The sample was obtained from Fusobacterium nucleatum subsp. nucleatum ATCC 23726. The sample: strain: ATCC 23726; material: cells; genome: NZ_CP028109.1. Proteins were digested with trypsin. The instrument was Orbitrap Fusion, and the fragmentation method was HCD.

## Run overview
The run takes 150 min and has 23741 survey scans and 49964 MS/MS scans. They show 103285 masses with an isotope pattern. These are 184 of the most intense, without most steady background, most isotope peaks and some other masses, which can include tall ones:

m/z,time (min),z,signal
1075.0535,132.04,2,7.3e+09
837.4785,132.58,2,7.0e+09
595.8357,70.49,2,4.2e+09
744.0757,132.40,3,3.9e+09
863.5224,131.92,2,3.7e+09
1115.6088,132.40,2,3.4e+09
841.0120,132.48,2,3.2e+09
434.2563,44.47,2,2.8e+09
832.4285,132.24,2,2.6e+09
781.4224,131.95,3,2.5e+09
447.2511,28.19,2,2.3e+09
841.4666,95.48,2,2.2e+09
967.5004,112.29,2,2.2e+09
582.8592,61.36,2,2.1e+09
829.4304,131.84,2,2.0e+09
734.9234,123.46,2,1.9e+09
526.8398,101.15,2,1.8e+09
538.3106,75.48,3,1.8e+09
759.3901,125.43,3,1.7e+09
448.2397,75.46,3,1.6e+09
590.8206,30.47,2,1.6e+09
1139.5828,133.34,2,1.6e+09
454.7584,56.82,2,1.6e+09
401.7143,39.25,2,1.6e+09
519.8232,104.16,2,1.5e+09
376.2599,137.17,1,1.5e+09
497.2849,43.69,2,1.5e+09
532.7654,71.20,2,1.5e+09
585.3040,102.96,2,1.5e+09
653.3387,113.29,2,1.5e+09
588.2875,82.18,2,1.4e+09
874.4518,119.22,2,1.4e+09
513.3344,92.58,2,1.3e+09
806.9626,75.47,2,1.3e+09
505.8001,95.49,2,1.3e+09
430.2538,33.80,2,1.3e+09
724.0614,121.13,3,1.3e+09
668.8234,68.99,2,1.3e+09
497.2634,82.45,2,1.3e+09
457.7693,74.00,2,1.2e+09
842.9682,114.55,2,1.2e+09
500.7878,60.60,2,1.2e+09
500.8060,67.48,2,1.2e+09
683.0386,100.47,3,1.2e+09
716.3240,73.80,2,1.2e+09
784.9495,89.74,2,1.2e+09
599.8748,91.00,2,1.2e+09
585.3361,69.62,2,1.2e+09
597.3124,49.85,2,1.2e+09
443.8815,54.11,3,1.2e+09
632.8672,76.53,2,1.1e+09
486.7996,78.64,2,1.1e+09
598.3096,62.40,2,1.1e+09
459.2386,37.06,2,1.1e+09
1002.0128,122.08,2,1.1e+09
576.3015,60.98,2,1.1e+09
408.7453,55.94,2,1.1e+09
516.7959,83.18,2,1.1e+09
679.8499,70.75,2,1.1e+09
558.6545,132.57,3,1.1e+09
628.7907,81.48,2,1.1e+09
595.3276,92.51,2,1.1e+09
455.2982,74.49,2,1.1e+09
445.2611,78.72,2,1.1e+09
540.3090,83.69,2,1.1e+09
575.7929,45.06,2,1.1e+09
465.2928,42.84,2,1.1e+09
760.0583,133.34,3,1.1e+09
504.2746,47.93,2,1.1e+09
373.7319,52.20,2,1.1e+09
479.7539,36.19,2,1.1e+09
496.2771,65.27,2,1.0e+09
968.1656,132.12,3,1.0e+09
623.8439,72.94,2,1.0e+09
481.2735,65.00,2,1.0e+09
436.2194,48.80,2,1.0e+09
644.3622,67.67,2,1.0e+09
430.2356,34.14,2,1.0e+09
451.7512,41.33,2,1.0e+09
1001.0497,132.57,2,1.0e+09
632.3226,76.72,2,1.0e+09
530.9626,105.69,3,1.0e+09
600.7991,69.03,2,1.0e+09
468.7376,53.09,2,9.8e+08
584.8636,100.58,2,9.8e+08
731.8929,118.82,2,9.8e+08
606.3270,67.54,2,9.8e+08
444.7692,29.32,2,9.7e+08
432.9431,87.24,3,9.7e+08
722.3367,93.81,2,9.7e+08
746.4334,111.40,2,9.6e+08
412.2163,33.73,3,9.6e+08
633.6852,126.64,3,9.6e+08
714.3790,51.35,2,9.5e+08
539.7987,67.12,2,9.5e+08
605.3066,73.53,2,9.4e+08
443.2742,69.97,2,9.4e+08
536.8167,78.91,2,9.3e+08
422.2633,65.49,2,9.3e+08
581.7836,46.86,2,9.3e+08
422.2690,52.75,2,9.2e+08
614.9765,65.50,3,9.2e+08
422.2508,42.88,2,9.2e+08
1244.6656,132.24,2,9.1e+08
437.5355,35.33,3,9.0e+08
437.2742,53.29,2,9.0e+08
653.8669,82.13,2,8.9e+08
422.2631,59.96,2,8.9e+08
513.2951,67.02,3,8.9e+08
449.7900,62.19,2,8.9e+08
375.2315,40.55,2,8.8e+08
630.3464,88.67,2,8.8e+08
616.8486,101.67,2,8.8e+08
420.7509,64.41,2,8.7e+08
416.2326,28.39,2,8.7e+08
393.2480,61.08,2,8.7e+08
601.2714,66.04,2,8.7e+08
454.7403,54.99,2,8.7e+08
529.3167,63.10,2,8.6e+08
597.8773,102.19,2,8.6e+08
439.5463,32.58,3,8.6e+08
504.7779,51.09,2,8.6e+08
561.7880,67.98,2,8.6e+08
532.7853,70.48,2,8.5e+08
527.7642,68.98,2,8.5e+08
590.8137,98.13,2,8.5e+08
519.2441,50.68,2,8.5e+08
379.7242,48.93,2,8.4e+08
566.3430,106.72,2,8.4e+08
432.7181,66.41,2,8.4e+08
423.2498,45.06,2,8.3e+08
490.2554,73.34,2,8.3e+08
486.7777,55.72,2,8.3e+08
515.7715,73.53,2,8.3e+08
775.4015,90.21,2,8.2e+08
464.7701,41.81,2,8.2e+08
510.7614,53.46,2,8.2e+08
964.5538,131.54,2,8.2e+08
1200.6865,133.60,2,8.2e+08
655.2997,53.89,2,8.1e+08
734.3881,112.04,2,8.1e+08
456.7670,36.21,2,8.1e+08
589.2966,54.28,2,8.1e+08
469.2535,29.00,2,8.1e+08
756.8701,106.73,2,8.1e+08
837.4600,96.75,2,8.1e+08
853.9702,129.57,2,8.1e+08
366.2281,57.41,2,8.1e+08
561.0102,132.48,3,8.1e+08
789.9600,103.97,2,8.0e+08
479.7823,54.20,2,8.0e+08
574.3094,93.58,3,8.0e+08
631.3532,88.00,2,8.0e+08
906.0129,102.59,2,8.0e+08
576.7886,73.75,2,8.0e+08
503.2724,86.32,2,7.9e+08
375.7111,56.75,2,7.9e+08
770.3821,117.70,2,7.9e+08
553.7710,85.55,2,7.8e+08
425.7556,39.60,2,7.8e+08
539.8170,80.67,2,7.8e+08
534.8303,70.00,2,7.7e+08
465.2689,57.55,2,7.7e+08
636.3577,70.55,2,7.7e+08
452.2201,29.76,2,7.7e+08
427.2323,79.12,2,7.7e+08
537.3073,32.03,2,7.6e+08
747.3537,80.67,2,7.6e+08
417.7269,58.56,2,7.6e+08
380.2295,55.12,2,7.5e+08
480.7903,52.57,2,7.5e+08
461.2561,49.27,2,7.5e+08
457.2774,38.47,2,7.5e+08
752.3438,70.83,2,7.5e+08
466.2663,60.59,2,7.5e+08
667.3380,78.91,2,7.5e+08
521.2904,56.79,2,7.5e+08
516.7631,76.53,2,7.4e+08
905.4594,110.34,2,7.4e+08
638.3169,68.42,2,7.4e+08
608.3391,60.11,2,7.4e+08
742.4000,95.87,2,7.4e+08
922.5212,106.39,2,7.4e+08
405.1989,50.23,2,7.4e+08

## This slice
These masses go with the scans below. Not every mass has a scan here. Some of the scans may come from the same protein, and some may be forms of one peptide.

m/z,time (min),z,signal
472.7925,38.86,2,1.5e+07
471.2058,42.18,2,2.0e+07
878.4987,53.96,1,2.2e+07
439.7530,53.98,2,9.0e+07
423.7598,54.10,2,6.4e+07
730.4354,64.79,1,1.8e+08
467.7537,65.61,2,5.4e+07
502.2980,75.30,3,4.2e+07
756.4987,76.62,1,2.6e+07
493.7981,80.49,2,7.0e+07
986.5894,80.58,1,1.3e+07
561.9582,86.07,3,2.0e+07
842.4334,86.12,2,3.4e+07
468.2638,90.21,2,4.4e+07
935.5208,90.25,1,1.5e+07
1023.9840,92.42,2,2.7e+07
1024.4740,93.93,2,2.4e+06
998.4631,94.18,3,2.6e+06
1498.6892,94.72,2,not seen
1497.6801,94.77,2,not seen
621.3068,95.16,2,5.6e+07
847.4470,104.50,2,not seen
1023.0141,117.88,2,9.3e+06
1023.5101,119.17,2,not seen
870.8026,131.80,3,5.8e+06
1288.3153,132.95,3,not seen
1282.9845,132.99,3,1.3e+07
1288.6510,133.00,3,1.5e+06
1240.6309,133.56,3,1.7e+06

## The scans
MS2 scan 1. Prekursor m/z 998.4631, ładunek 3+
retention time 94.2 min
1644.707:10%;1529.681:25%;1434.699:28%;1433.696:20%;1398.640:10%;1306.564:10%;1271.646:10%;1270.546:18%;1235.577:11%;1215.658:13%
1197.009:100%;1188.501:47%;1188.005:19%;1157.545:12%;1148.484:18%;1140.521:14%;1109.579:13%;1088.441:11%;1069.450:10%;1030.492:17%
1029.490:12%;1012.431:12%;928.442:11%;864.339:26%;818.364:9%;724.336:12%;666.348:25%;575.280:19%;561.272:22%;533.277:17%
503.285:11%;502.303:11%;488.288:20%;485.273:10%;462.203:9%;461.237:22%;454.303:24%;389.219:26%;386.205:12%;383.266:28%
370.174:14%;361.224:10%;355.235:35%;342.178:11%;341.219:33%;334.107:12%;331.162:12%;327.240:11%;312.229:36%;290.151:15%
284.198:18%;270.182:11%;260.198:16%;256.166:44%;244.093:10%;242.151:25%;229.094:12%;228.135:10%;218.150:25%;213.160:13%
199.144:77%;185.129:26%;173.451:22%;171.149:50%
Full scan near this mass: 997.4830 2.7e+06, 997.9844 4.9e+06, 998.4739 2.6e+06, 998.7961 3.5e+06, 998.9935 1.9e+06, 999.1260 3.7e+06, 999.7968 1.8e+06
Peak identities:
mz,ion
1197.009,y21 2+
199.144,b2
171.149,a2
1188.501,y21-NH3 2+
256.166,internal IAA
312.229,b3
355.235,internal VIAA
383.266,b4
185.129,internal IA
1529.681,y13
218.150,y2
454.303,b5
461.237,y5
561.272,y10 2+
1188.005,y21-H2O 2+
575.280,y6
284.198,internal VIA
1270.546,y22 2+
1148.484,y20 2+
290.151,internal AAF
370.174,internal PGTN
213.160,internal VI
386.205,y4-H2O
229.094,internal NGG
1012.431,y17 2+
1235.577,y11
244.093,internal NE
1398.640,y12
1644.707,y14
1069.450,y18 2+
818.364,y8
Leading candidate: VVIAAFPGTNSEYDMYNRFNENGGEAK, firm
Source protein: Phosphoribosylformylglycinamidine synthase (purL, D5RA32)
Likely co-fragmented peptide: KSDMVYLQTFDYNELK (2+, m/z 997.48): y2 260.198, b3 331.162, b4 462.203, y4 503.285, y5 666.348, b6 724.336, y7 928.442, y8 1029.490, y9 1157.545, y11 1433.696

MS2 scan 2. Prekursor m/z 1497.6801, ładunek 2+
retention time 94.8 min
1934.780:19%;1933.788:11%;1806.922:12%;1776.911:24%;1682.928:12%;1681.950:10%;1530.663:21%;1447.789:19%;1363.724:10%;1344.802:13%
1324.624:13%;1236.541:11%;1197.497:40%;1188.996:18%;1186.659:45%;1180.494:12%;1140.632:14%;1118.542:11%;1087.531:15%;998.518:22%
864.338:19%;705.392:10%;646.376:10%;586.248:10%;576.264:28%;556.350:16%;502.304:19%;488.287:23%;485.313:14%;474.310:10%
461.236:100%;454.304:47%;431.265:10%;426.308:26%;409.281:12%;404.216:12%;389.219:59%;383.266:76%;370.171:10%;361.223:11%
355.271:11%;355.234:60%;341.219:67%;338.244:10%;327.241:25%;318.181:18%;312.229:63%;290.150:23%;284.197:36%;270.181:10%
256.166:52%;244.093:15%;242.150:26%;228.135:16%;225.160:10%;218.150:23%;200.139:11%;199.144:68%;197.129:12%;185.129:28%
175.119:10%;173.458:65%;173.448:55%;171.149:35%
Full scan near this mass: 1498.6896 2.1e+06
Relative to scan 1, the neutral mass is about 0.98 Da heavier. Shared peaks include scan 1's b2, b3, b4, b5, y2 and y5. Moved by the same mass, divided by the ion's charge: scan 1's y6 to 576.264, y13 to 1530.663, y21 2+ to 1197.497.
Peak identities:
mz,ion
461.236,y5
383.266,b4
199.144,b2
312.229,b3
355.234,internal VIAA
256.166,internal IAA
454.304,b5
1197.497,y21 2+
284.197,internal VIA
171.149,a2
576.264,y6
426.308,a5
218.150,y2
290.150,internal AAF
1530.663,y13
1188.996,y21-NH3 2+
244.093,internal GGE
404.216,y4
355.271,a4
200.139,y2-H2O
586.248,internal PGTNSE
370.171,internal PGTN
Leading candidate: VVIAAFPGTNSEYDMYNRFNEN[Deamidated]GGEAK, good
Source protein: Phosphoribosylformylglycinamidine synthase (purL, D5RA32)

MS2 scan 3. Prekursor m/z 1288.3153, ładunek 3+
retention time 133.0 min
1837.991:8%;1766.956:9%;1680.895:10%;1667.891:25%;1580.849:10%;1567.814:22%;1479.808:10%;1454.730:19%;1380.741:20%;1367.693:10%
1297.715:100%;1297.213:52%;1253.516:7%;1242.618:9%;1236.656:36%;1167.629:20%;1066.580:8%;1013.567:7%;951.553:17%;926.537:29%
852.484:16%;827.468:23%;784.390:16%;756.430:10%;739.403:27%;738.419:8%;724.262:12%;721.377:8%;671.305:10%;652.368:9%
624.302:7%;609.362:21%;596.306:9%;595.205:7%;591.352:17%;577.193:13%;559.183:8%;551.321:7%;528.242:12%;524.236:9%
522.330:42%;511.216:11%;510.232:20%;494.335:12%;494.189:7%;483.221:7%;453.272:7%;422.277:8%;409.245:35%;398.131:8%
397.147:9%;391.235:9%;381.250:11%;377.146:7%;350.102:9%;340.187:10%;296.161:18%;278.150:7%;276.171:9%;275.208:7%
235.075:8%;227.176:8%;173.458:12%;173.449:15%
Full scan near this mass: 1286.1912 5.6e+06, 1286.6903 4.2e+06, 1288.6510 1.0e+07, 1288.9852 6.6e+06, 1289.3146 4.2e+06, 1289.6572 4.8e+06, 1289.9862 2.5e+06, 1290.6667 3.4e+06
Peak identities:
mz,ion
1297.715,y24 2+ isotope
1297.213,y24 2+
522.330,internal PPTLI
409.245,internal PPTL
739.403,y6
1667.891,y15
609.362,internal PPTLIS
1167.629,y10
1380.741,y12
296.161,internal PPT
951.553,y8
852.484,y7
577.193,b6-H2O
724.262,b7-H2O
1479.808,y13
1580.849,y14
350.102,b3
1766.956,y16
652.368,y5
1837.991,y17
1066.580,y9
422.277,y3
278.150,internal PPT-H2O
275.208,y2
377.146,internal FND
551.321,y4
595.205,b6
Leading candidate: DSM[Oxidation]SGTFNDISVPPTLISFAVSTVNVTDVISTEFKK, firm
Source protein: Phosphoribosylformylglycinamidine synthase (purL, D5RA32)

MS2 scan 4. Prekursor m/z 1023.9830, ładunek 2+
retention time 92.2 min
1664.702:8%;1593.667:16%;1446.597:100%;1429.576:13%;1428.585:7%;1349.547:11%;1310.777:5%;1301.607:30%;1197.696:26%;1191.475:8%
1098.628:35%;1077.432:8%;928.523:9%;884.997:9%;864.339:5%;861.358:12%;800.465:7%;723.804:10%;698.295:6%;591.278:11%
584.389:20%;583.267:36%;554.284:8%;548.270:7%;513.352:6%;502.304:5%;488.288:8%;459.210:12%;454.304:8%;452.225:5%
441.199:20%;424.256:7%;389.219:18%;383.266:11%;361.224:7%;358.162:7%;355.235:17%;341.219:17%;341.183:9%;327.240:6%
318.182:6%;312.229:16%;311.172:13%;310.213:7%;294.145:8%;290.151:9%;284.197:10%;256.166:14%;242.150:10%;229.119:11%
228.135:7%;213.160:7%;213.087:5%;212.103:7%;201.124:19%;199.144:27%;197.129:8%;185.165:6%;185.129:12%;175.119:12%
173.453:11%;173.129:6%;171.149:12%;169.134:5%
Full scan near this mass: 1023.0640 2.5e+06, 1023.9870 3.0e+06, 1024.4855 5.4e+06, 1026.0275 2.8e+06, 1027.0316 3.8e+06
Compared with scan 1, this peptide measures about 946.42 Da lighter. Shared peaks include scan 1's b2, b3, b4 and b5. Shifted by that mass, divided by the ion's charge: scan 1's y12 to 452.225 (y3 here), y13 to 583.267 (y4 here), y14 to 698.295 (y5 here), y21 2+ to 723.804 (y12 2+ here).
Peak identities:
mz,ion
1446.597,y12
583.267,y4
199.144,b2
355.235,internal VIAA
1593.667,y13
312.229,b3
256.166,internal IAA
1429.576,y12-NH3
861.358,y6
171.149,a2
175.119,y1
383.266,b4
1349.547,y11
723.804,y12 2+
284.197,internal VIA
290.151,internal AAF
454.304,b5
1191.475,y9
1077.432,y8
1664.702,y14
1428.585,y12-H2O
698.295,y5
452.225,y3
Leading candidate: VVIAAFPGTNSEYDMYNR, firm
Source protein: Phosphoribosylformylglycinamidine synthase (purL, D5RA32)

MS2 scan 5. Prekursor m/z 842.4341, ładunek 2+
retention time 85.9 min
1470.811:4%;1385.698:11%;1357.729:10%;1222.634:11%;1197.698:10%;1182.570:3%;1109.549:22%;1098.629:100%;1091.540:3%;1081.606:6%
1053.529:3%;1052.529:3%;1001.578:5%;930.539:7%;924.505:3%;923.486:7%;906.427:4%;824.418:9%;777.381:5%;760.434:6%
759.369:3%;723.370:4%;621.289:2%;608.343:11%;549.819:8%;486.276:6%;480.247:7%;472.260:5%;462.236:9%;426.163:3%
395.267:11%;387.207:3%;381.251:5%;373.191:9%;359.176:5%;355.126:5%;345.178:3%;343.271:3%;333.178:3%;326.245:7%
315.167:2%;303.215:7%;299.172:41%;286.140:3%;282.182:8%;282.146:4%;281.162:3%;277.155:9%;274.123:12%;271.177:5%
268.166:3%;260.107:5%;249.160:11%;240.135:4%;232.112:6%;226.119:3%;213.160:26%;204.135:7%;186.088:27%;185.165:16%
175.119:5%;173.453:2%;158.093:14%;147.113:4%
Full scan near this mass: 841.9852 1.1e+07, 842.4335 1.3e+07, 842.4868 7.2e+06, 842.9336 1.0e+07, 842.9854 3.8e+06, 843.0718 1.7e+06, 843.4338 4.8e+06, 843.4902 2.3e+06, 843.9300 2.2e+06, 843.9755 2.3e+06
Peak identities:
mz,ion
299.172,b3
186.088,b2
1109.549,y10
158.093,a2
1385.698,y12
1222.634,y11
608.343,y5
462.236,b4
824.418,y7
923.486,y8
480.247,y4
204.135,y2
271.177,a3
282.146,b3-NH3
723.370,y6
147.113,y1
281.162,b3-H2O
1053.529,y9 isotope
1052.529,y9
345.178,internal TDK
1091.540,y10-H2O
286.140,internal GEV
333.178,y3
315.167,y3-H2O
Leading candidate: NAIYLGEVTDKFEGK, firm
Source protein: Phosphoribosylformylglycinamidine synthase (purL, D5RA32)
Likely co-fragmented peptide: VIIC[Carbamidomethyl]VPAGITQVEKR (2+, m/z 841.99): y1 175.119, b2 213.160, y2 303.215, b3 326.245, b4 486.276, y6 760.434, y8 930.539, y9 1001.578, y10 1098.629, y11 1197.698, y12 1357.729, y13 1470.811

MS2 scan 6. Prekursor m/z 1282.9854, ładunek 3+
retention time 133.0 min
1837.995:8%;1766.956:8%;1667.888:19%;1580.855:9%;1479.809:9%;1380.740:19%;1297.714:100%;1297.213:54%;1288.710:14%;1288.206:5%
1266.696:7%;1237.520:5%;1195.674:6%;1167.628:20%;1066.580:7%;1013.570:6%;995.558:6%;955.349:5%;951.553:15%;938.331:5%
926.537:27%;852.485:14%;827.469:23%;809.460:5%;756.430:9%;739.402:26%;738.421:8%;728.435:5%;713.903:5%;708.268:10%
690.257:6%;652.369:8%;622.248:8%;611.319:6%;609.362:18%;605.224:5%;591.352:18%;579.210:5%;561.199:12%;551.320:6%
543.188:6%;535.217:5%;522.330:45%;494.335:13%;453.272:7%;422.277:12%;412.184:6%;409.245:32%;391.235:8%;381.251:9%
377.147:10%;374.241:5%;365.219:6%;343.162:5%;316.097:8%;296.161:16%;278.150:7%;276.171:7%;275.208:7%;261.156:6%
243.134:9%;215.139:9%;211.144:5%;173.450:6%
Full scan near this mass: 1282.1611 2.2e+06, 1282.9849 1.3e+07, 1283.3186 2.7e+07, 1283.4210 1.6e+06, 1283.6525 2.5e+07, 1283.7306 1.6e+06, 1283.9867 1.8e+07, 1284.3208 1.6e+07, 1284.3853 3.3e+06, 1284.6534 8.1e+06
Relative to scan 3, the neutral mass is about 15.99 Da lighter. Recurring here: that scan's y10, y12, y13, y14, y15, y16, y17 and y24 2+. Moved by the same mass: that scan's b6 to 579.210.
Peak identities:
mz,ion
1297.714,y24 2+ isotope
1297.213,y24 2+
522.330,internal PPTLI
409.245,internal PPTL
739.402,y6
1167.628,y10
1667.888,y15
1380.740,y12
609.362,internal PPTLIS
296.161,internal PPT
951.553,y8
852.485,y7
1288.710,y24-NH3 2+
422.277,y3
561.199,b6-H2O
708.268,b7-H2O
377.147,internal FND
1580.855,y14
1479.809,y13
1766.956,y16
316.097,b3-H2O
652.369,y5
1837.995,y17
1066.580,y9
278.150,internal PPT-H2O
275.208,y2
1266.696,y11
551.320,y4
1288.206,y24-H2O 2+
955.349,b9
938.331,b9-NH3
579.210,b6
343.162,internal NDI
Leading candidate: DSMSGTFNDISVPPTLISFAVSTVNVTDVISTEFKK, firm
Source protein: Phosphoribosylformylglycinamidine synthase (purL, D5RA32)

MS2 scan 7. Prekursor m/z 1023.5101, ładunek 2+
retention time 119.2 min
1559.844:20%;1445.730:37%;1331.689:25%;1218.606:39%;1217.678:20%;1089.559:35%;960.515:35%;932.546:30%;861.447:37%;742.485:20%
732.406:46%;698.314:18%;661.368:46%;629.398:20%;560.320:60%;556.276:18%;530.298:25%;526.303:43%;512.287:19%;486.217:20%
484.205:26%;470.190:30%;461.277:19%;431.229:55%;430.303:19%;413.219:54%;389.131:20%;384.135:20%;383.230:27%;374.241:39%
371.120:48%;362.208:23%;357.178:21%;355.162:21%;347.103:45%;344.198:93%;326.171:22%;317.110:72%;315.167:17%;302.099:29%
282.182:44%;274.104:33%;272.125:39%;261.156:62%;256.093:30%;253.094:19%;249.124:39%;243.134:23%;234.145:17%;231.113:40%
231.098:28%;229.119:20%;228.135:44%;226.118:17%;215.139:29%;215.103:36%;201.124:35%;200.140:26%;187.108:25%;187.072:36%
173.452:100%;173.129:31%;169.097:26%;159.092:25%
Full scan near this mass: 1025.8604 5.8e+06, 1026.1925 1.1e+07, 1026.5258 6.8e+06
Peak identities:
mz,ion
261.156,y2
560.320,y4
661.368,y5
732.406,y6
374.241,y3
1218.606,y10
272.125,b3
1445.730,y12
861.447,y7
215.103,b2
960.515,y8
1089.559,y9
274.104,internal GES
470.190,b5-H2O
256.093,internal GES-H2O
302.099,internal N[Deamidated]GE
1331.689,y11
159.092,imm. W
187.108,a2
357.178,internal NLE
389.131,internal N[Deamidated]GES
486.217,internal NLEE
315.167,internal SIN
Leading candidate: VN[Deamidated]GESINLEEVEATWLNK, good
Source protein: Phosphoribosylformylglycinamidine synthase (purL, D5RA32)

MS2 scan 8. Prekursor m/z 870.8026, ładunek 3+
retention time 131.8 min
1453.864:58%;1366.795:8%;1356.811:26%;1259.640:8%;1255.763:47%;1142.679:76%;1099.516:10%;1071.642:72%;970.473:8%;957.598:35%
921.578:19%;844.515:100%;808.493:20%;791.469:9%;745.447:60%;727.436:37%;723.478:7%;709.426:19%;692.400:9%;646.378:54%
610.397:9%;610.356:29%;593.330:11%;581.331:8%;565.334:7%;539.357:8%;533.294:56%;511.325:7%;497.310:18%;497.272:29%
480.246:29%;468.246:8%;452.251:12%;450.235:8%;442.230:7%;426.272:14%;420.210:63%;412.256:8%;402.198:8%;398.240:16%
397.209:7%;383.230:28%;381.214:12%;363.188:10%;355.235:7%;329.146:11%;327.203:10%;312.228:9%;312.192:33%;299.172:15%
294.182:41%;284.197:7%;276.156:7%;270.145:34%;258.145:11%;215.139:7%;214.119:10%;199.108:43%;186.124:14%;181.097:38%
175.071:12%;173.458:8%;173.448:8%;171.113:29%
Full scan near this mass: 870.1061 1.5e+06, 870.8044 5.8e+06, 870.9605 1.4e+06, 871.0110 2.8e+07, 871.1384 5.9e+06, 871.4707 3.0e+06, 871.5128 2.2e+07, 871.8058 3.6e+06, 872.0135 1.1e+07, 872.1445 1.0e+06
Peak identities:
mz,ion
199.108,y3 2+
186.124,a2
329.146,b3
1099.516,y9
214.119,b2
970.473,y8
397.209,y3
442.230,b4
Leading candidate: NVDLFSLKPASILIETTEELSYK, good
Source protein: Phosphoribosylformylglycinamidine synthase (purL, D5RA32)
Likely co-fragmented peptide: SSIPTLANIVVIIGSEK (2+, m/z 871.01): b2 175.071, y2 276.156, y3 363.188, y4 420.210, y5 533.294, y6 646.378, y7 745.447, y8 844.515, y9 957.598, y10 1071.642, y11 1142.679, y12 1255.763, y13 1356.811, y14 1453.864

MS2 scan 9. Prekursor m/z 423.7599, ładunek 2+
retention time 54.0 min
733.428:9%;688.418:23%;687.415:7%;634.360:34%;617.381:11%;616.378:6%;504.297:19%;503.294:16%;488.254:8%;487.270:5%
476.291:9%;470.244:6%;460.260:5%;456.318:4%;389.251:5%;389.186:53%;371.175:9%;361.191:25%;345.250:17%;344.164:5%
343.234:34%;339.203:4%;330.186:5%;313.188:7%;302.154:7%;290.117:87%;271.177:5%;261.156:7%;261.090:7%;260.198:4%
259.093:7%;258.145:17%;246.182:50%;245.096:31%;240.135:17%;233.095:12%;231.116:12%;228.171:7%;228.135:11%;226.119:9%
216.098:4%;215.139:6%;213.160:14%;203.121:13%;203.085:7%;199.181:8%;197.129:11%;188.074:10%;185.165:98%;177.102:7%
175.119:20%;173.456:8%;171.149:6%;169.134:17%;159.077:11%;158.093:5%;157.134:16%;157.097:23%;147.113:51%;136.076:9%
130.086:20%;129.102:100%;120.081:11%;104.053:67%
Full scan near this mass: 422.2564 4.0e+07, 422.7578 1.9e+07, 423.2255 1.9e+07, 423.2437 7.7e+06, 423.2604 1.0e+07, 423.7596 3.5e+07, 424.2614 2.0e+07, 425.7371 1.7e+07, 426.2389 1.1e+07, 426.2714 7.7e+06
Peak identities:
mz,ion
129.102,y1-H2O
185.165,a2
290.117,internal SAM
104.053,imm. M
389.186,internal VSAM
147.113,y1
246.182,y2
634.360,y6
130.086,y1-NH3
258.145,internal VSA
345.250,y3
240.135,internal VSA-H2O
213.160,b2
476.291,y4
733.428,y7
302.154,internal AMV
228.171,y2-H2O
330.186,internal MVV
Leading candidate: IVSAMVVK, firm
Source protein: Phosphoribosylformylglycinamidine synthase (purL, D5RA32)
Likely co-fragmented peptide: GVAINTLR (2+, m/z 422.26): b2 157.097, y1 175.119, b3 228.135, y3 389.251, y4 503.294, y5 616.378, y6 687.415

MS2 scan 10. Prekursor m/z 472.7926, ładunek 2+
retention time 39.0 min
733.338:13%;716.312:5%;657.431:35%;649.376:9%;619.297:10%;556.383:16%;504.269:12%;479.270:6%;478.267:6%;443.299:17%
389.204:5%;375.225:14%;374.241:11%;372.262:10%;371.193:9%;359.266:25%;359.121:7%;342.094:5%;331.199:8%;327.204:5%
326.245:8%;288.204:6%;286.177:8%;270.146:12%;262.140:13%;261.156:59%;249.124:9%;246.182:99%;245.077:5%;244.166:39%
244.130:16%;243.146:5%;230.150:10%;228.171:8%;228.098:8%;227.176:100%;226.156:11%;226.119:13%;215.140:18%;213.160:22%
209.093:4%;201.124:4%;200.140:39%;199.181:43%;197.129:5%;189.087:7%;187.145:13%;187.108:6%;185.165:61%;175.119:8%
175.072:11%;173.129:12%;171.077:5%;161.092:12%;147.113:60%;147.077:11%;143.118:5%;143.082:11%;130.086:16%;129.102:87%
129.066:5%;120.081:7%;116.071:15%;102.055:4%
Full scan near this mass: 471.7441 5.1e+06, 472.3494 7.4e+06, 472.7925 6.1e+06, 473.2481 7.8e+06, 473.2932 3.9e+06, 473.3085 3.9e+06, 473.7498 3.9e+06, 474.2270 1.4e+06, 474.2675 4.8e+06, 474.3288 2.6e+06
Peak identities:
mz,ion
129.102,y1-H2O
147.113,y1
244.166,y2
657.431,y6
443.299,y4
130.086,y1-NH3
556.383,y5
270.146,b3-H2O
147.077,a2
175.072,b2
226.156,y2-H2O
372.262,y3
371.193,b4-H2O
286.177,internal TIA
389.204,b4
Leading candidate: SSITIAKPK, firm
Source protein: Phosphoribosylformylglycinamidine synthase (purL, D5RA32)
Likely co-fragmented peptide: LVNDELDK (2+, m/z 473.25): b2 213.160, y2 262.140, b3 327.204, y3 375.225, y4 504.269, y5 619.297, y6 733.338

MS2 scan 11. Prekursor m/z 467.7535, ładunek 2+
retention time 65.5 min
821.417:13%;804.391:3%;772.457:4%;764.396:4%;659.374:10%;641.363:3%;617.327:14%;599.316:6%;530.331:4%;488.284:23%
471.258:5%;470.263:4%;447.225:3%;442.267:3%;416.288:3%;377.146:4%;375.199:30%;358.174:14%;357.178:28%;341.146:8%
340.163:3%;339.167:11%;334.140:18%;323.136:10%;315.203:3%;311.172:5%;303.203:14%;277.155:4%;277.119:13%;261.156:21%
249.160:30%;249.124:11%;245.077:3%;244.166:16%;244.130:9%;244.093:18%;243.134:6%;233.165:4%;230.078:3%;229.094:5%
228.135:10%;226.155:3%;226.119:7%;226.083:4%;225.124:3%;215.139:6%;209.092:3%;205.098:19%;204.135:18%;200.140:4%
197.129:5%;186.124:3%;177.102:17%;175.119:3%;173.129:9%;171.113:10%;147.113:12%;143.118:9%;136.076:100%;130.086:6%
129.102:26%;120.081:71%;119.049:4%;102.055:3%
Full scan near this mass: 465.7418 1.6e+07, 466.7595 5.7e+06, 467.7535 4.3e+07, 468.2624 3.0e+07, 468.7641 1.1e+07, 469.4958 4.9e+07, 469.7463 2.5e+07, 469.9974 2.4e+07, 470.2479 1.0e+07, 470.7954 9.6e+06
Peak identities:
mz,ion
120.081,imm. F
375.199,y3
357.178,internal EIN
129.102,y1-H2O
488.284,y4
261.156,y2
334.140,internal GFE
358.174,y3-NH3
617.327,y5
821.417,y7
147.113,y1
339.167,internal EIN-H2O
171.113,b2
244.130,y2-NH3
143.118,a2
599.316,y5-H2O
130.086,y1-NH3
471.258,y4-NH3
764.396,y6
102.055,imm. E
447.225,b4
804.391,y7-NH3
Leading candidate: LGFEINNK, firm
Source protein: Phosphoribosylformylglycinamidine synthase (purL, D5RA32)

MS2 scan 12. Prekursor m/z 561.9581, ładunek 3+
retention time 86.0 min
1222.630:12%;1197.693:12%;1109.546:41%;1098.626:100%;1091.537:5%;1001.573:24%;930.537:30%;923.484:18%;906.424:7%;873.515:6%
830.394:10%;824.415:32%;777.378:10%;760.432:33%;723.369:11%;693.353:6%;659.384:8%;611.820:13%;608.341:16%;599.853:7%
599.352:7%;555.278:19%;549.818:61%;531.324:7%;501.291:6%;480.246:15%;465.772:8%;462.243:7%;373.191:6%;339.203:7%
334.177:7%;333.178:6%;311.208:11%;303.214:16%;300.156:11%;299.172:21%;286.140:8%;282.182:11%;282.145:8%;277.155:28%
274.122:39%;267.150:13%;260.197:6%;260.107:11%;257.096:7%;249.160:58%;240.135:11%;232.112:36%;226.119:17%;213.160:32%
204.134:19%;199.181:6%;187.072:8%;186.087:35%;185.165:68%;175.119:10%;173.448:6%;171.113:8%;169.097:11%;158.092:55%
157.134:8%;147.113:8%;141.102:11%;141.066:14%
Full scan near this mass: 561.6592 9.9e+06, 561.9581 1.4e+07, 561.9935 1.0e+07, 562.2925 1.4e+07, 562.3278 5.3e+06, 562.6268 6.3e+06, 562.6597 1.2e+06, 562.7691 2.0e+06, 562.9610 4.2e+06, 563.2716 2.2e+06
The same neutral mass as scan 5, in a different charge state and at about the same time. The peaks in common include scan 5's y3, y4, y5, y6, y7, y8, y10 and y11.
Peak identities:
mz,ion
158.092,a2
1109.546,y10
232.112,y4-NH3 2+
186.087,b2
824.415,y7
299.172,b3
204.134,y2
555.278,y10 2+
923.484,y8
608.341,y5
480.246,y4
611.820,y11 2+
1222.630,y11
300.156,internal LGE
723.369,y6
282.145,b3-NH3
286.140,internal GEV
147.113,y1
334.177,internal YLG
693.353,y12 2+
333.178,y3
1091.537,y10-H2O
Leading candidate: NAIYLGEVTDKFEGK, firm
Source protein: Phosphoribosylformylglycinamidine synthase (purL, D5RA32)
Likely co-fragmented peptide: VIIC[Carbamidomethyl]VPAGITQVEKR (3+, m/z 561.66): y1 175.119, b2 213.160, y2 303.214, y4 531.324, y5 659.384, y6 760.432, y7 873.515, y8 930.537, y9 1001.573, y10 1098.626, y11 1197.693

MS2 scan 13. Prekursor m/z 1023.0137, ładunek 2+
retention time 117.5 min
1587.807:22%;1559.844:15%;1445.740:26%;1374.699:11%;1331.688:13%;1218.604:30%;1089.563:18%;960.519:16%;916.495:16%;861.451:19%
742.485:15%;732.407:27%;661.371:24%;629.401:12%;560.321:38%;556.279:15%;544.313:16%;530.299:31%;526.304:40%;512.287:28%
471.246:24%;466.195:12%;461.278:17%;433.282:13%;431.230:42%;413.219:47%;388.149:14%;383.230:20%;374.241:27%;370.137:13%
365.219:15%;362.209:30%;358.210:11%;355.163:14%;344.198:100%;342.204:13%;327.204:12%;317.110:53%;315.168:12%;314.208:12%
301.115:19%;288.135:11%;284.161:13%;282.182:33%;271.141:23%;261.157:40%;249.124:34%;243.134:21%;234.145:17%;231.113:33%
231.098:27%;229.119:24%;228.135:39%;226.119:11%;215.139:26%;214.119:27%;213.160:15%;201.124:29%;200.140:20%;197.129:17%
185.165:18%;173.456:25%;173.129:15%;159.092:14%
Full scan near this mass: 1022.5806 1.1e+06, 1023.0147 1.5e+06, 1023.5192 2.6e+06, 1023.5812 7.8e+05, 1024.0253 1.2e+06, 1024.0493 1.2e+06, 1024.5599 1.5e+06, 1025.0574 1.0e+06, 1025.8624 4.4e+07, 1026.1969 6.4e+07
Relative to scan 7, this peptide measures about 0.99 Da lighter. The peaks in common include scan 7's y5, y6, y7, y8, y9, y10, y11 and y12.
Peak identities:
mz,ion
261.157,y2
560.321,y4
1218.604,y10
374.241,y3
732.407,y6
214.119,b2
1445.740,y12
661.371,y5
471.246,internal LEEV
271.141,b3
861.451,y7
301.115,internal NGE
1089.563,y9
960.519,y8
159.092,imm. W
388.149,internal NGES
1331.688,y11
315.168,internal SIN
Leading candidate: VNGESINLEEVEATWLNK, firm
Source protein: Phosphoribosylformylglycinamidine synthase (purL, D5RA32)

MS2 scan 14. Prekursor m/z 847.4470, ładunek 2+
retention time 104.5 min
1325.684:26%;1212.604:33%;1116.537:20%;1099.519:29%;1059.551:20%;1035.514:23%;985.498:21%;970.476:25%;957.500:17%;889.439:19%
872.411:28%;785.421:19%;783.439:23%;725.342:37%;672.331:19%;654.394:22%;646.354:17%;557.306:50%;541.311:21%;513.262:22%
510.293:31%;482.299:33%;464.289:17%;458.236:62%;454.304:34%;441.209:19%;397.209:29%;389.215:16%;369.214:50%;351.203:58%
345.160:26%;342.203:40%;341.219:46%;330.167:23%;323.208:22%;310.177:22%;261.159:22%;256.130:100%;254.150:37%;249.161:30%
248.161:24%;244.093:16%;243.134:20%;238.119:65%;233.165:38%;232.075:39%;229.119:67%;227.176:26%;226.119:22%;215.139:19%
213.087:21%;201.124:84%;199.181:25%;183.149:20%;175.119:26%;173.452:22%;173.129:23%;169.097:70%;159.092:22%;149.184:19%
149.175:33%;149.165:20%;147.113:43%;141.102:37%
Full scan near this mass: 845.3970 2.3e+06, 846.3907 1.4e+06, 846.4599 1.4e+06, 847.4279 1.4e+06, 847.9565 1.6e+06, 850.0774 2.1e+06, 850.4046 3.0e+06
Compared with scan 8, the neutral mass is about 916.51 Da lighter. Recurring here: that scan's y3, y8 and y9.
Peak identities:
mz,ion
256.130,b3
169.097,b2
238.119,b3-H2O
351.203,b4-H2O
369.214,b4
341.219,a4
147.113,y1
141.102,a2
454.304,a5
482.299,b5
1212.604,y10
510.293,y4
397.209,y3
1099.519,y9
1325.684,y11
970.476,y8
330.167,internal ELS
310.177,y2
464.289,b5-H2O
Leading candidate: PASILIETTEELSYK, firm
Source protein: Phosphoribosylformylglycinamidine synthase (purL, D5RA32)

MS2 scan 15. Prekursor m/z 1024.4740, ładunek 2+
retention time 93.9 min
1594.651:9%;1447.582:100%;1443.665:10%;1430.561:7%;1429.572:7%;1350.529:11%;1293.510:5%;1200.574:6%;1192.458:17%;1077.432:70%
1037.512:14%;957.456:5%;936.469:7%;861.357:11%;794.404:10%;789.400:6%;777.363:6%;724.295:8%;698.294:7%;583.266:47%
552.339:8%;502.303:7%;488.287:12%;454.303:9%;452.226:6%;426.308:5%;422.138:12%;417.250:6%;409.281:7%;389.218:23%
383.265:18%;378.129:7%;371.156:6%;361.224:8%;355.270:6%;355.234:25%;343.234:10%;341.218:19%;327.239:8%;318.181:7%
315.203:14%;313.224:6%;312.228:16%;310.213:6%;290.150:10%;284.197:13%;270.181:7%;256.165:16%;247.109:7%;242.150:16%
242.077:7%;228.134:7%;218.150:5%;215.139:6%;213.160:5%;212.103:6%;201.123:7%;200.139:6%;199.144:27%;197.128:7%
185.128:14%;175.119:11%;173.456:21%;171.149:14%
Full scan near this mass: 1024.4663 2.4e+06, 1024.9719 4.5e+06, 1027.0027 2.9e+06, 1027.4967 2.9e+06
Compared with scan 4, this peptide measures about 0.98 Da heavier. Shared peaks include that scan's b4, b5, y1, y3, y4, y5, y6 and y8. Moved by the same mass, divided by the ion's charge: scan 4's y9 to 1192.458, y11 to 1350.529, y12 to 1447.582, y12 2+ to 724.295, y13 to 1594.651.
Peak identities:
mz,ion
1447.582,y12
1077.432,y8
583.266,y4
199.144,b2
355.234,internal VIAA
383.265,b4
1192.458,y9
312.228,b3
256.165,internal IAA
185.128,internal IA
171.149,a2
284.197,internal VIA
1350.529,y11
861.357,y6
175.119,y1
290.150,internal AAF
1594.651,y13
454.303,b5
724.295,y12 2+
1430.561,y12-NH3
1429.572,y12-H2O
698.294,y5
371.156,internal PGTN[Deamidated]
355.270,a4
452.226,y3
213.160,internal VI
1293.510,y10
426.308,a5
Leading candidate: VVIAAFPGTN[Deamidated]SEYDMYNR, firm
Source protein: Phosphoribosylformylglycinamidine synthase (purL, D5RA32)

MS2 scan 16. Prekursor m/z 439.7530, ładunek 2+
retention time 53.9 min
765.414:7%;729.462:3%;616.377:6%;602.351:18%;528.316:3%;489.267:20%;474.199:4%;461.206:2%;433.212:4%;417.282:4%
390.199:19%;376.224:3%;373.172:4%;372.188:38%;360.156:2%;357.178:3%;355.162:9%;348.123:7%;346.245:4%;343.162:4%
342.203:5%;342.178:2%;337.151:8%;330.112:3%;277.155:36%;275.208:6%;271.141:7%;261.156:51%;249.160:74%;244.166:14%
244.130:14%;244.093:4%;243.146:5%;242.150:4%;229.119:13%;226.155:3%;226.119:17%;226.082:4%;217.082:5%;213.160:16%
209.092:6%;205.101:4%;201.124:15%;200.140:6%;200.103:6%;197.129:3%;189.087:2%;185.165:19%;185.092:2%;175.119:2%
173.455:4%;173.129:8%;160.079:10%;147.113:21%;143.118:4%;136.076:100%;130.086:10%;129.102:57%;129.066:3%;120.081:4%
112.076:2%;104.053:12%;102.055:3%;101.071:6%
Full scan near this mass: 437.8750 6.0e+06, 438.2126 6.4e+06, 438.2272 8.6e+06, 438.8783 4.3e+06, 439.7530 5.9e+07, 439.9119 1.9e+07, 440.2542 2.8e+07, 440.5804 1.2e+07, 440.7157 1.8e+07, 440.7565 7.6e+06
Peak identities:
mz,ion
136.076,imm. Y
249.160,a2
129.102,y1-H2O
261.156,y2
372.188,y3-H2O
277.155,b2
147.113,y1
489.267,y4
185.165,internal LV-CO
390.199,y3
602.351,y5
213.160,internal LV
201.124,internal VE-CO
244.130,y2-NH3
229.119,internal VE
130.086,y1-NH3
765.414,y6
243.146,y2-H2O
342.203,internal LVE
343.162,internal VEN
244.093,internal EN
226.082,internal EN-H2O
373.172,y3-NH3
376.224,internal YLV
102.055,imm. E
Leading candidate: IYLVENK, firm
Source protein: Phosphoribosylformylglycinamidine synthase (purL, D5RA32)

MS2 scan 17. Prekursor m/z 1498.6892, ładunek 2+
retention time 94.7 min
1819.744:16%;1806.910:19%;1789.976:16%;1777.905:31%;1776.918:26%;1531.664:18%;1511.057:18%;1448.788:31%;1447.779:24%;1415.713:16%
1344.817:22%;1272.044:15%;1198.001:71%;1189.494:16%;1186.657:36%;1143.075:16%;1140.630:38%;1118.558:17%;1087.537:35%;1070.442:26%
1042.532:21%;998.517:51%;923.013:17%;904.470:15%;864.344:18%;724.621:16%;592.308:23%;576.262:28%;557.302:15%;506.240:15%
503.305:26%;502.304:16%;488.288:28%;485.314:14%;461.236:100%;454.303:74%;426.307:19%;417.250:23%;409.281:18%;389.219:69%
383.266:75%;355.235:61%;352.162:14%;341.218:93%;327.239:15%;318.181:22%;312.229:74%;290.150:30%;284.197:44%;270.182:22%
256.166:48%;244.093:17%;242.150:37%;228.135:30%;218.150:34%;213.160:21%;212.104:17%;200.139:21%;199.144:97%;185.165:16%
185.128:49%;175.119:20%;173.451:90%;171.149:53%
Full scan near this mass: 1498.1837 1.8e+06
Peak identities:
mz,ion
461.236,y5
199.144,b2
383.266,b4
312.229,b3
454.303,b5
355.235,internal VIAA
171.149,a2
256.166,internal IAA
284.197,internal VIA
218.150,y2
290.150,internal AAF
576.262,y6
200.139,y2-H2O
426.307,a5
244.093,internal GGE
Leading candidate: VVIAAFPGTNSEYDMYNRFNEN[Deamidated]GGEAK as its M+2 isotope, good
Source protein: Phosphoribosylformylglycinamidine synthase (purL, D5RA32)

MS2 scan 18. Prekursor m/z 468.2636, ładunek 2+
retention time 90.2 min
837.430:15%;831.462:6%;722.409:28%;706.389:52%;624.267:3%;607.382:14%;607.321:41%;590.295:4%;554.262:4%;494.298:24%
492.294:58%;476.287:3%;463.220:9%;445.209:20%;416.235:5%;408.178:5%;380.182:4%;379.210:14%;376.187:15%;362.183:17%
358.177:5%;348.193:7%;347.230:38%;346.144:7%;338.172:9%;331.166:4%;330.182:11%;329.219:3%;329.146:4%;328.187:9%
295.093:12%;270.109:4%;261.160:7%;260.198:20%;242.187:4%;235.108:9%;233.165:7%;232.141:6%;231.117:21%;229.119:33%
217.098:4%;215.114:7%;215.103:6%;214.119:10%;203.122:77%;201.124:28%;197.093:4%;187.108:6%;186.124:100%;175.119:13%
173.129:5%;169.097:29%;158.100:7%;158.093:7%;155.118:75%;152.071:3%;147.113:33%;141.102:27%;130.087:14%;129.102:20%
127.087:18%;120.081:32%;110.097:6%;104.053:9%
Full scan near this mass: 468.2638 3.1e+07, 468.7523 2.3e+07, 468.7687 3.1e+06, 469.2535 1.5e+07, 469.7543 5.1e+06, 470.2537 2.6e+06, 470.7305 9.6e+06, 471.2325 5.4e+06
Peak identities:
mz,ion
186.124,a2
347.230,y3
147.113,y1
120.081,imm. F
722.409,y6
494.298,y4
260.198,y2
129.102,y1-H2O
376.187,internal DLF
130.087,y1-NH3
607.382,y5
330.182,internal LFS-H2O
214.119,b2
463.220,internal DLFS
328.187,internal VDL
348.193,internal LFS
329.146,b3
242.187,y2-H2O
197.093,b2-NH3
476.287,y4-H2O
329.219,y3-H2O
Leading candidate: NVDLFSLK, firm
Source protein: Phosphoribosylformylglycinamidine synthase (purL, D5RA32)

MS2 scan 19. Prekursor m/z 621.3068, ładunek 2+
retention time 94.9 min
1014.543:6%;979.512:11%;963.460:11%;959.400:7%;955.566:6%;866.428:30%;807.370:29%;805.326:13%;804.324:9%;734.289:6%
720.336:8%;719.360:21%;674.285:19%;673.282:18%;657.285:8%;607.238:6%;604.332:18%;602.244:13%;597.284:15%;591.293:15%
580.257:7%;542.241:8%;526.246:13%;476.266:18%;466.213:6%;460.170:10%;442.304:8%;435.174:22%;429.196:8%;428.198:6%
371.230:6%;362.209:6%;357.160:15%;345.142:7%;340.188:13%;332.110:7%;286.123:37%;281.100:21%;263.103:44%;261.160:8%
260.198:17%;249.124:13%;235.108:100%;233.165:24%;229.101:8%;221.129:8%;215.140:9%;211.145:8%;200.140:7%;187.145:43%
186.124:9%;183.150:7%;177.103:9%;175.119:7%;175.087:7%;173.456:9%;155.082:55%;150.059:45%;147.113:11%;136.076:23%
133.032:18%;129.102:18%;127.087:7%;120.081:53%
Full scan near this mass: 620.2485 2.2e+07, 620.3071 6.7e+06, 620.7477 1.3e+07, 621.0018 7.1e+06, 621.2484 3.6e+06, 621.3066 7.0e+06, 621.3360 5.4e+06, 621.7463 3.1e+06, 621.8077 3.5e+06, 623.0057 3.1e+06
Peak identities:
mz,ion
235.108,a2
120.081,imm. F
263.103,b2
866.428,y7
719.360,y6
129.102,y1-H2O
604.332,y5
260.198,y2
979.512,y8
147.113,y1
460.170,internal DSQE
345.142,internal SQE
371.230,y3-H2O
Leading candidate: DFLFDSQELK, firm
Source protein: Phosphoribosylformylglycinamidine synthase (purL, D5RA32)

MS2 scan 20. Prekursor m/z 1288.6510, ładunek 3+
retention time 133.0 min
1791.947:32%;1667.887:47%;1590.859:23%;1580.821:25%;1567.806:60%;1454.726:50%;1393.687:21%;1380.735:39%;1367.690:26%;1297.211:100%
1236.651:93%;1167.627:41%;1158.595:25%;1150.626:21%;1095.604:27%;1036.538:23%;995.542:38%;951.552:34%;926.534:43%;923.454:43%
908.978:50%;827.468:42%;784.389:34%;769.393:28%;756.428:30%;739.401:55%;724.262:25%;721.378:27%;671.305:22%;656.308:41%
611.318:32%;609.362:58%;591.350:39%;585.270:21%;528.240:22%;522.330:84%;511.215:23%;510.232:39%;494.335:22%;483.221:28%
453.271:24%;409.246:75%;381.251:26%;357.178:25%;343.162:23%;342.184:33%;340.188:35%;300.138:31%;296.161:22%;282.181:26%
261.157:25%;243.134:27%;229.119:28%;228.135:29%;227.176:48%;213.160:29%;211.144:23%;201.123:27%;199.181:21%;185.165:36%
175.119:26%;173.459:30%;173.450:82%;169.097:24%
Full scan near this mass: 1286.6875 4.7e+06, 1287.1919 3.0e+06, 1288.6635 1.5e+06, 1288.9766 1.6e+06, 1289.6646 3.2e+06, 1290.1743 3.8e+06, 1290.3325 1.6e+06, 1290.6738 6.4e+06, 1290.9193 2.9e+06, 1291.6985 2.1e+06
Peak identities:
mz,ion
1297.211,y24 2+
739.401,y6
1667.887,y15
1167.627,y10
1380.735,y12
951.552,y8
724.262,b7-H2O
Leading candidate: DSM[Oxidation]SGTFNDISVPPTLISFAVSTVNVTDVISTEFKK as its M+1 isotope, tentative
Source protein: Phosphoribosylformylglycinamidine synthase (purL, D5RA32), if the peptide is right

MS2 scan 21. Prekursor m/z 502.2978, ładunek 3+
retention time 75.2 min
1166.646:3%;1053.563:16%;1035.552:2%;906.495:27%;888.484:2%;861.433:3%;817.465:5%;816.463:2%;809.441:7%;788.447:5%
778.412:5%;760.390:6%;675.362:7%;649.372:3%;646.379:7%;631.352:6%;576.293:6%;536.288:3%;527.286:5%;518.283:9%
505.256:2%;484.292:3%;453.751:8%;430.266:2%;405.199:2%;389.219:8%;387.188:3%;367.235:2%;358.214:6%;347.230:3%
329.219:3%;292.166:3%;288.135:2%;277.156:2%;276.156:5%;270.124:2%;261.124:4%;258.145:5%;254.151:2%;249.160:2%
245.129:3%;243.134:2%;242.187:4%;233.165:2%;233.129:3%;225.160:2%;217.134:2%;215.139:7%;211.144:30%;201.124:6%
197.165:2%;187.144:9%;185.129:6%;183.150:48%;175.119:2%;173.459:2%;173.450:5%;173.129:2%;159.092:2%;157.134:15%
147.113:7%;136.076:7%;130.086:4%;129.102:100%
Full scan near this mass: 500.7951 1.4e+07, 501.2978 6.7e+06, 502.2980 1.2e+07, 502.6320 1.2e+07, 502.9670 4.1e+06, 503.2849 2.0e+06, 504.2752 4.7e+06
Peak identities:
mz,ion
129.102,y1-H2O
906.495,y7
1053.563,y8
518.283,y4
453.751,y7 2+
389.219,internal PYK
646.379,y5
147.113,y1
136.076,imm. Y
809.441,y6
358.214,internal PIF
760.390,internal PYKLEE
527.286,y8 2+
258.145,y2-H2O
276.156,y2
242.187,b2
130.086,y1-NH3
387.188,y3-H2O
536.288,internal FPYK
1166.646,y9
888.484,y7-H2O
225.160,b2-NH3
405.199,y3
1035.552,y8-H2O
Leading candidate: LKPIFPYKLEEK, firm
Source protein: Phosphoribosylformylglycinamidine synthase (purL, D5RA32)
Likely co-fragmented peptide: TLIVAGLC[Carbamidomethyl]R (2+, m/z 501.79): y1 175.119, b2 215.139, y4 505.256, y5 576.293, y6 675.362, y7 788.447

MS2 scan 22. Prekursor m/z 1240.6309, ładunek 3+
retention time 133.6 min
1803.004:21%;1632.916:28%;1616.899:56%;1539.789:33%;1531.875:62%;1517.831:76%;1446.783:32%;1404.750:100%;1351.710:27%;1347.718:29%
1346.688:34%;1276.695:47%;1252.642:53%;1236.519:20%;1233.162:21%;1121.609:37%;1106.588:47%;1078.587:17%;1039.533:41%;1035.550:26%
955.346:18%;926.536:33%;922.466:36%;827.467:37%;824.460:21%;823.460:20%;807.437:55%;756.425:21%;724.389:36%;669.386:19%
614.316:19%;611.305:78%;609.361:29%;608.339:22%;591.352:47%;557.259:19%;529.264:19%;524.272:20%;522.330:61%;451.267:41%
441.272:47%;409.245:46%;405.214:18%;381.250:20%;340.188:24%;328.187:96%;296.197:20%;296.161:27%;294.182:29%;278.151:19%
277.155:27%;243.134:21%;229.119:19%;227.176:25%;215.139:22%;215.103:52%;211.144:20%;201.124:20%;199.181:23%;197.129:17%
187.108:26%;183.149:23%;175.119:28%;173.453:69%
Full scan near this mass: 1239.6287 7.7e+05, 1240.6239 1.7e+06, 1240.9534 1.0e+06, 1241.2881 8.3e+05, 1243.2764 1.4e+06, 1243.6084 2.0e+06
Peak identities:
mz,ion
328.187,internal DVI
611.305,y5
522.330,internal PPTLI
1252.642,y11
409.245,internal PPTL
1039.533,y9
724.389,y6
1539.789,y14
609.361,internal PPTLIS
294.182,y2
1351.710,y12
296.161,internal PPT
277.155,y2-NH3
1233.162,y23 2+
824.460,y7 isotope
823.460,y7
1236.519,b12-H2O
524.272,y4
278.151,internal PPT-H2O
955.346,b9
405.214,y3-H2O
Leading candidate: DSMSGTFNDISVPPTLISFAVSTVNVTDVISTEFK as its M+1 isotope, good
Source protein: Phosphoribosylformylglycinamidine synthase (purL, D5RA32)

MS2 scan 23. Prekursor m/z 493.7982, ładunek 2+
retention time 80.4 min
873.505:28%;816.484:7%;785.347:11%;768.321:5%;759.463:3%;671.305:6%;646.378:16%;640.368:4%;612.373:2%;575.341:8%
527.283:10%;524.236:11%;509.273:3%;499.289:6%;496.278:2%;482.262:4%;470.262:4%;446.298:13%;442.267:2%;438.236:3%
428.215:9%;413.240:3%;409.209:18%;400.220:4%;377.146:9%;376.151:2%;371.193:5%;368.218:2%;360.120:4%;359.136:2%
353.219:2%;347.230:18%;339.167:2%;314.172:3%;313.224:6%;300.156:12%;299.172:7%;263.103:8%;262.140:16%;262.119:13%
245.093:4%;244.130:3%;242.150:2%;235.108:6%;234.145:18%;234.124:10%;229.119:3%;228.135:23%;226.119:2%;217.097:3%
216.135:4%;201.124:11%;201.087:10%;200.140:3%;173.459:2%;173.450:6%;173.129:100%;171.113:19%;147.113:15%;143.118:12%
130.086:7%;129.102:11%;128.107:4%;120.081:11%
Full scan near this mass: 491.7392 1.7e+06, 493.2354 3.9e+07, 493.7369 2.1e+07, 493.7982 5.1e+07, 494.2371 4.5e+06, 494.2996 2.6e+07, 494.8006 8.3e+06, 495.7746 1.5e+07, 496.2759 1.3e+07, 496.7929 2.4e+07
Peak identities:
mz,ion
873.505,y9
228.135,b3
171.113,b2
234.145,y2
347.230,y3
646.378,y6
147.113,y1
446.298,y4
143.118,a2
300.156,internal AEV
129.102,y1-H2O
575.341,y5
130.086,y1-NH3
816.484,y8
299.172,internal GGLA
371.193,internal GLAE
640.368,b7
216.135,y2-H2O
413.240,internal LAEV
200.140,a3
314.172,internal LAE
759.463,y7
612.373,a7
242.150,internal GLA
Leading candidate: IGGLAEVLSK, firm
Source protein: Phosphoribosylformylglycinamidine synthase (purL, D5RA32)

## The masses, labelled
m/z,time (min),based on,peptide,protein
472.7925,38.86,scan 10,SSITIAKPK,purL
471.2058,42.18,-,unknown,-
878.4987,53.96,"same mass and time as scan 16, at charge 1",IYLVENK,purL
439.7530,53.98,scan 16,IYLVENK,purL
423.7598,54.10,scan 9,IVSAMVVK,purL
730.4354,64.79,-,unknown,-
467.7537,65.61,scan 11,LGFEINNK,purL
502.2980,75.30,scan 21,LKPIFPYKLEEK,purL
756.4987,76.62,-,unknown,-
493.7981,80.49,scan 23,IGGLAEVLSK,purL
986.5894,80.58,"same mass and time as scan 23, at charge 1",IGGLAEVLSK,purL
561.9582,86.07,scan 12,NAIYLGEVTDKFEGK,purL
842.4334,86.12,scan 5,NAIYLGEVTDKFEGK,purL
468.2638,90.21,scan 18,NVDLFSLK,purL
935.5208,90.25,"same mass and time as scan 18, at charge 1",NVDLFSLK,purL
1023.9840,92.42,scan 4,VVIAAFPGTNSEYDMYNR,purL
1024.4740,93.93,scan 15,VVIAAFPGTN[Deamidated]SEYDMYNR,purL
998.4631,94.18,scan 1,VVIAAFPGTNSEYDMYNRFNENGGEAK,purL
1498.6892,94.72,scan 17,VVIAAFPGTNSEYDMYNRFNEN[Deamidated]GGEAK as its M+2 isotope,purL
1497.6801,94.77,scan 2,VVIAAFPGTNSEYDMYNRFNEN[Deamidated]GGEAK,purL
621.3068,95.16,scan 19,DFLFDSQELK,purL
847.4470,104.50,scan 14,PASILIETTEELSYK,purL
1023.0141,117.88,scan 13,VNGESINLEEVEATWLNK,purL
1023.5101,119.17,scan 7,VN[Deamidated]GESINLEEVEATWLNK,purL
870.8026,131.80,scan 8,NVDLFSLKPASILIETTEELSYK,purL
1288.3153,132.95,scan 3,DSM[Oxidation]SGTFNDISVPPTLISFAVSTVNVTDVISTEFKK,purL
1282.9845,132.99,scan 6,DSMSGTFNDISVPPTLISFAVSTVNVTDVISTEFKK,purL
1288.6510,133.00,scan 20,DSM[Oxidation]SGTFNDISVPPTLISFAVSTVNVTDVISTEFKK as its M+1 isotope (uncertain),"purL, if the peptide is right"
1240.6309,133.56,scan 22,DSMSGTFNDISVPPTLISFAVSTVNVTDVISTEFK as its M+1 isotope,purL

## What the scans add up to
- Scans 1, 2, 3, 4, 5, 6, 7, 8, 9, 10, 11, 12, 13, 14, 15, 16, 17, 18, 19, 21, 22 and 23: 16 peptides of Phosphoribosylformylglycinamidine synthase (purL, D5RA32). These scans cover residues 788-823, 828-834, 839-848, 863-880, 887-962 and 980-1015 of its 1249 residues. Scan 20 may belong here too.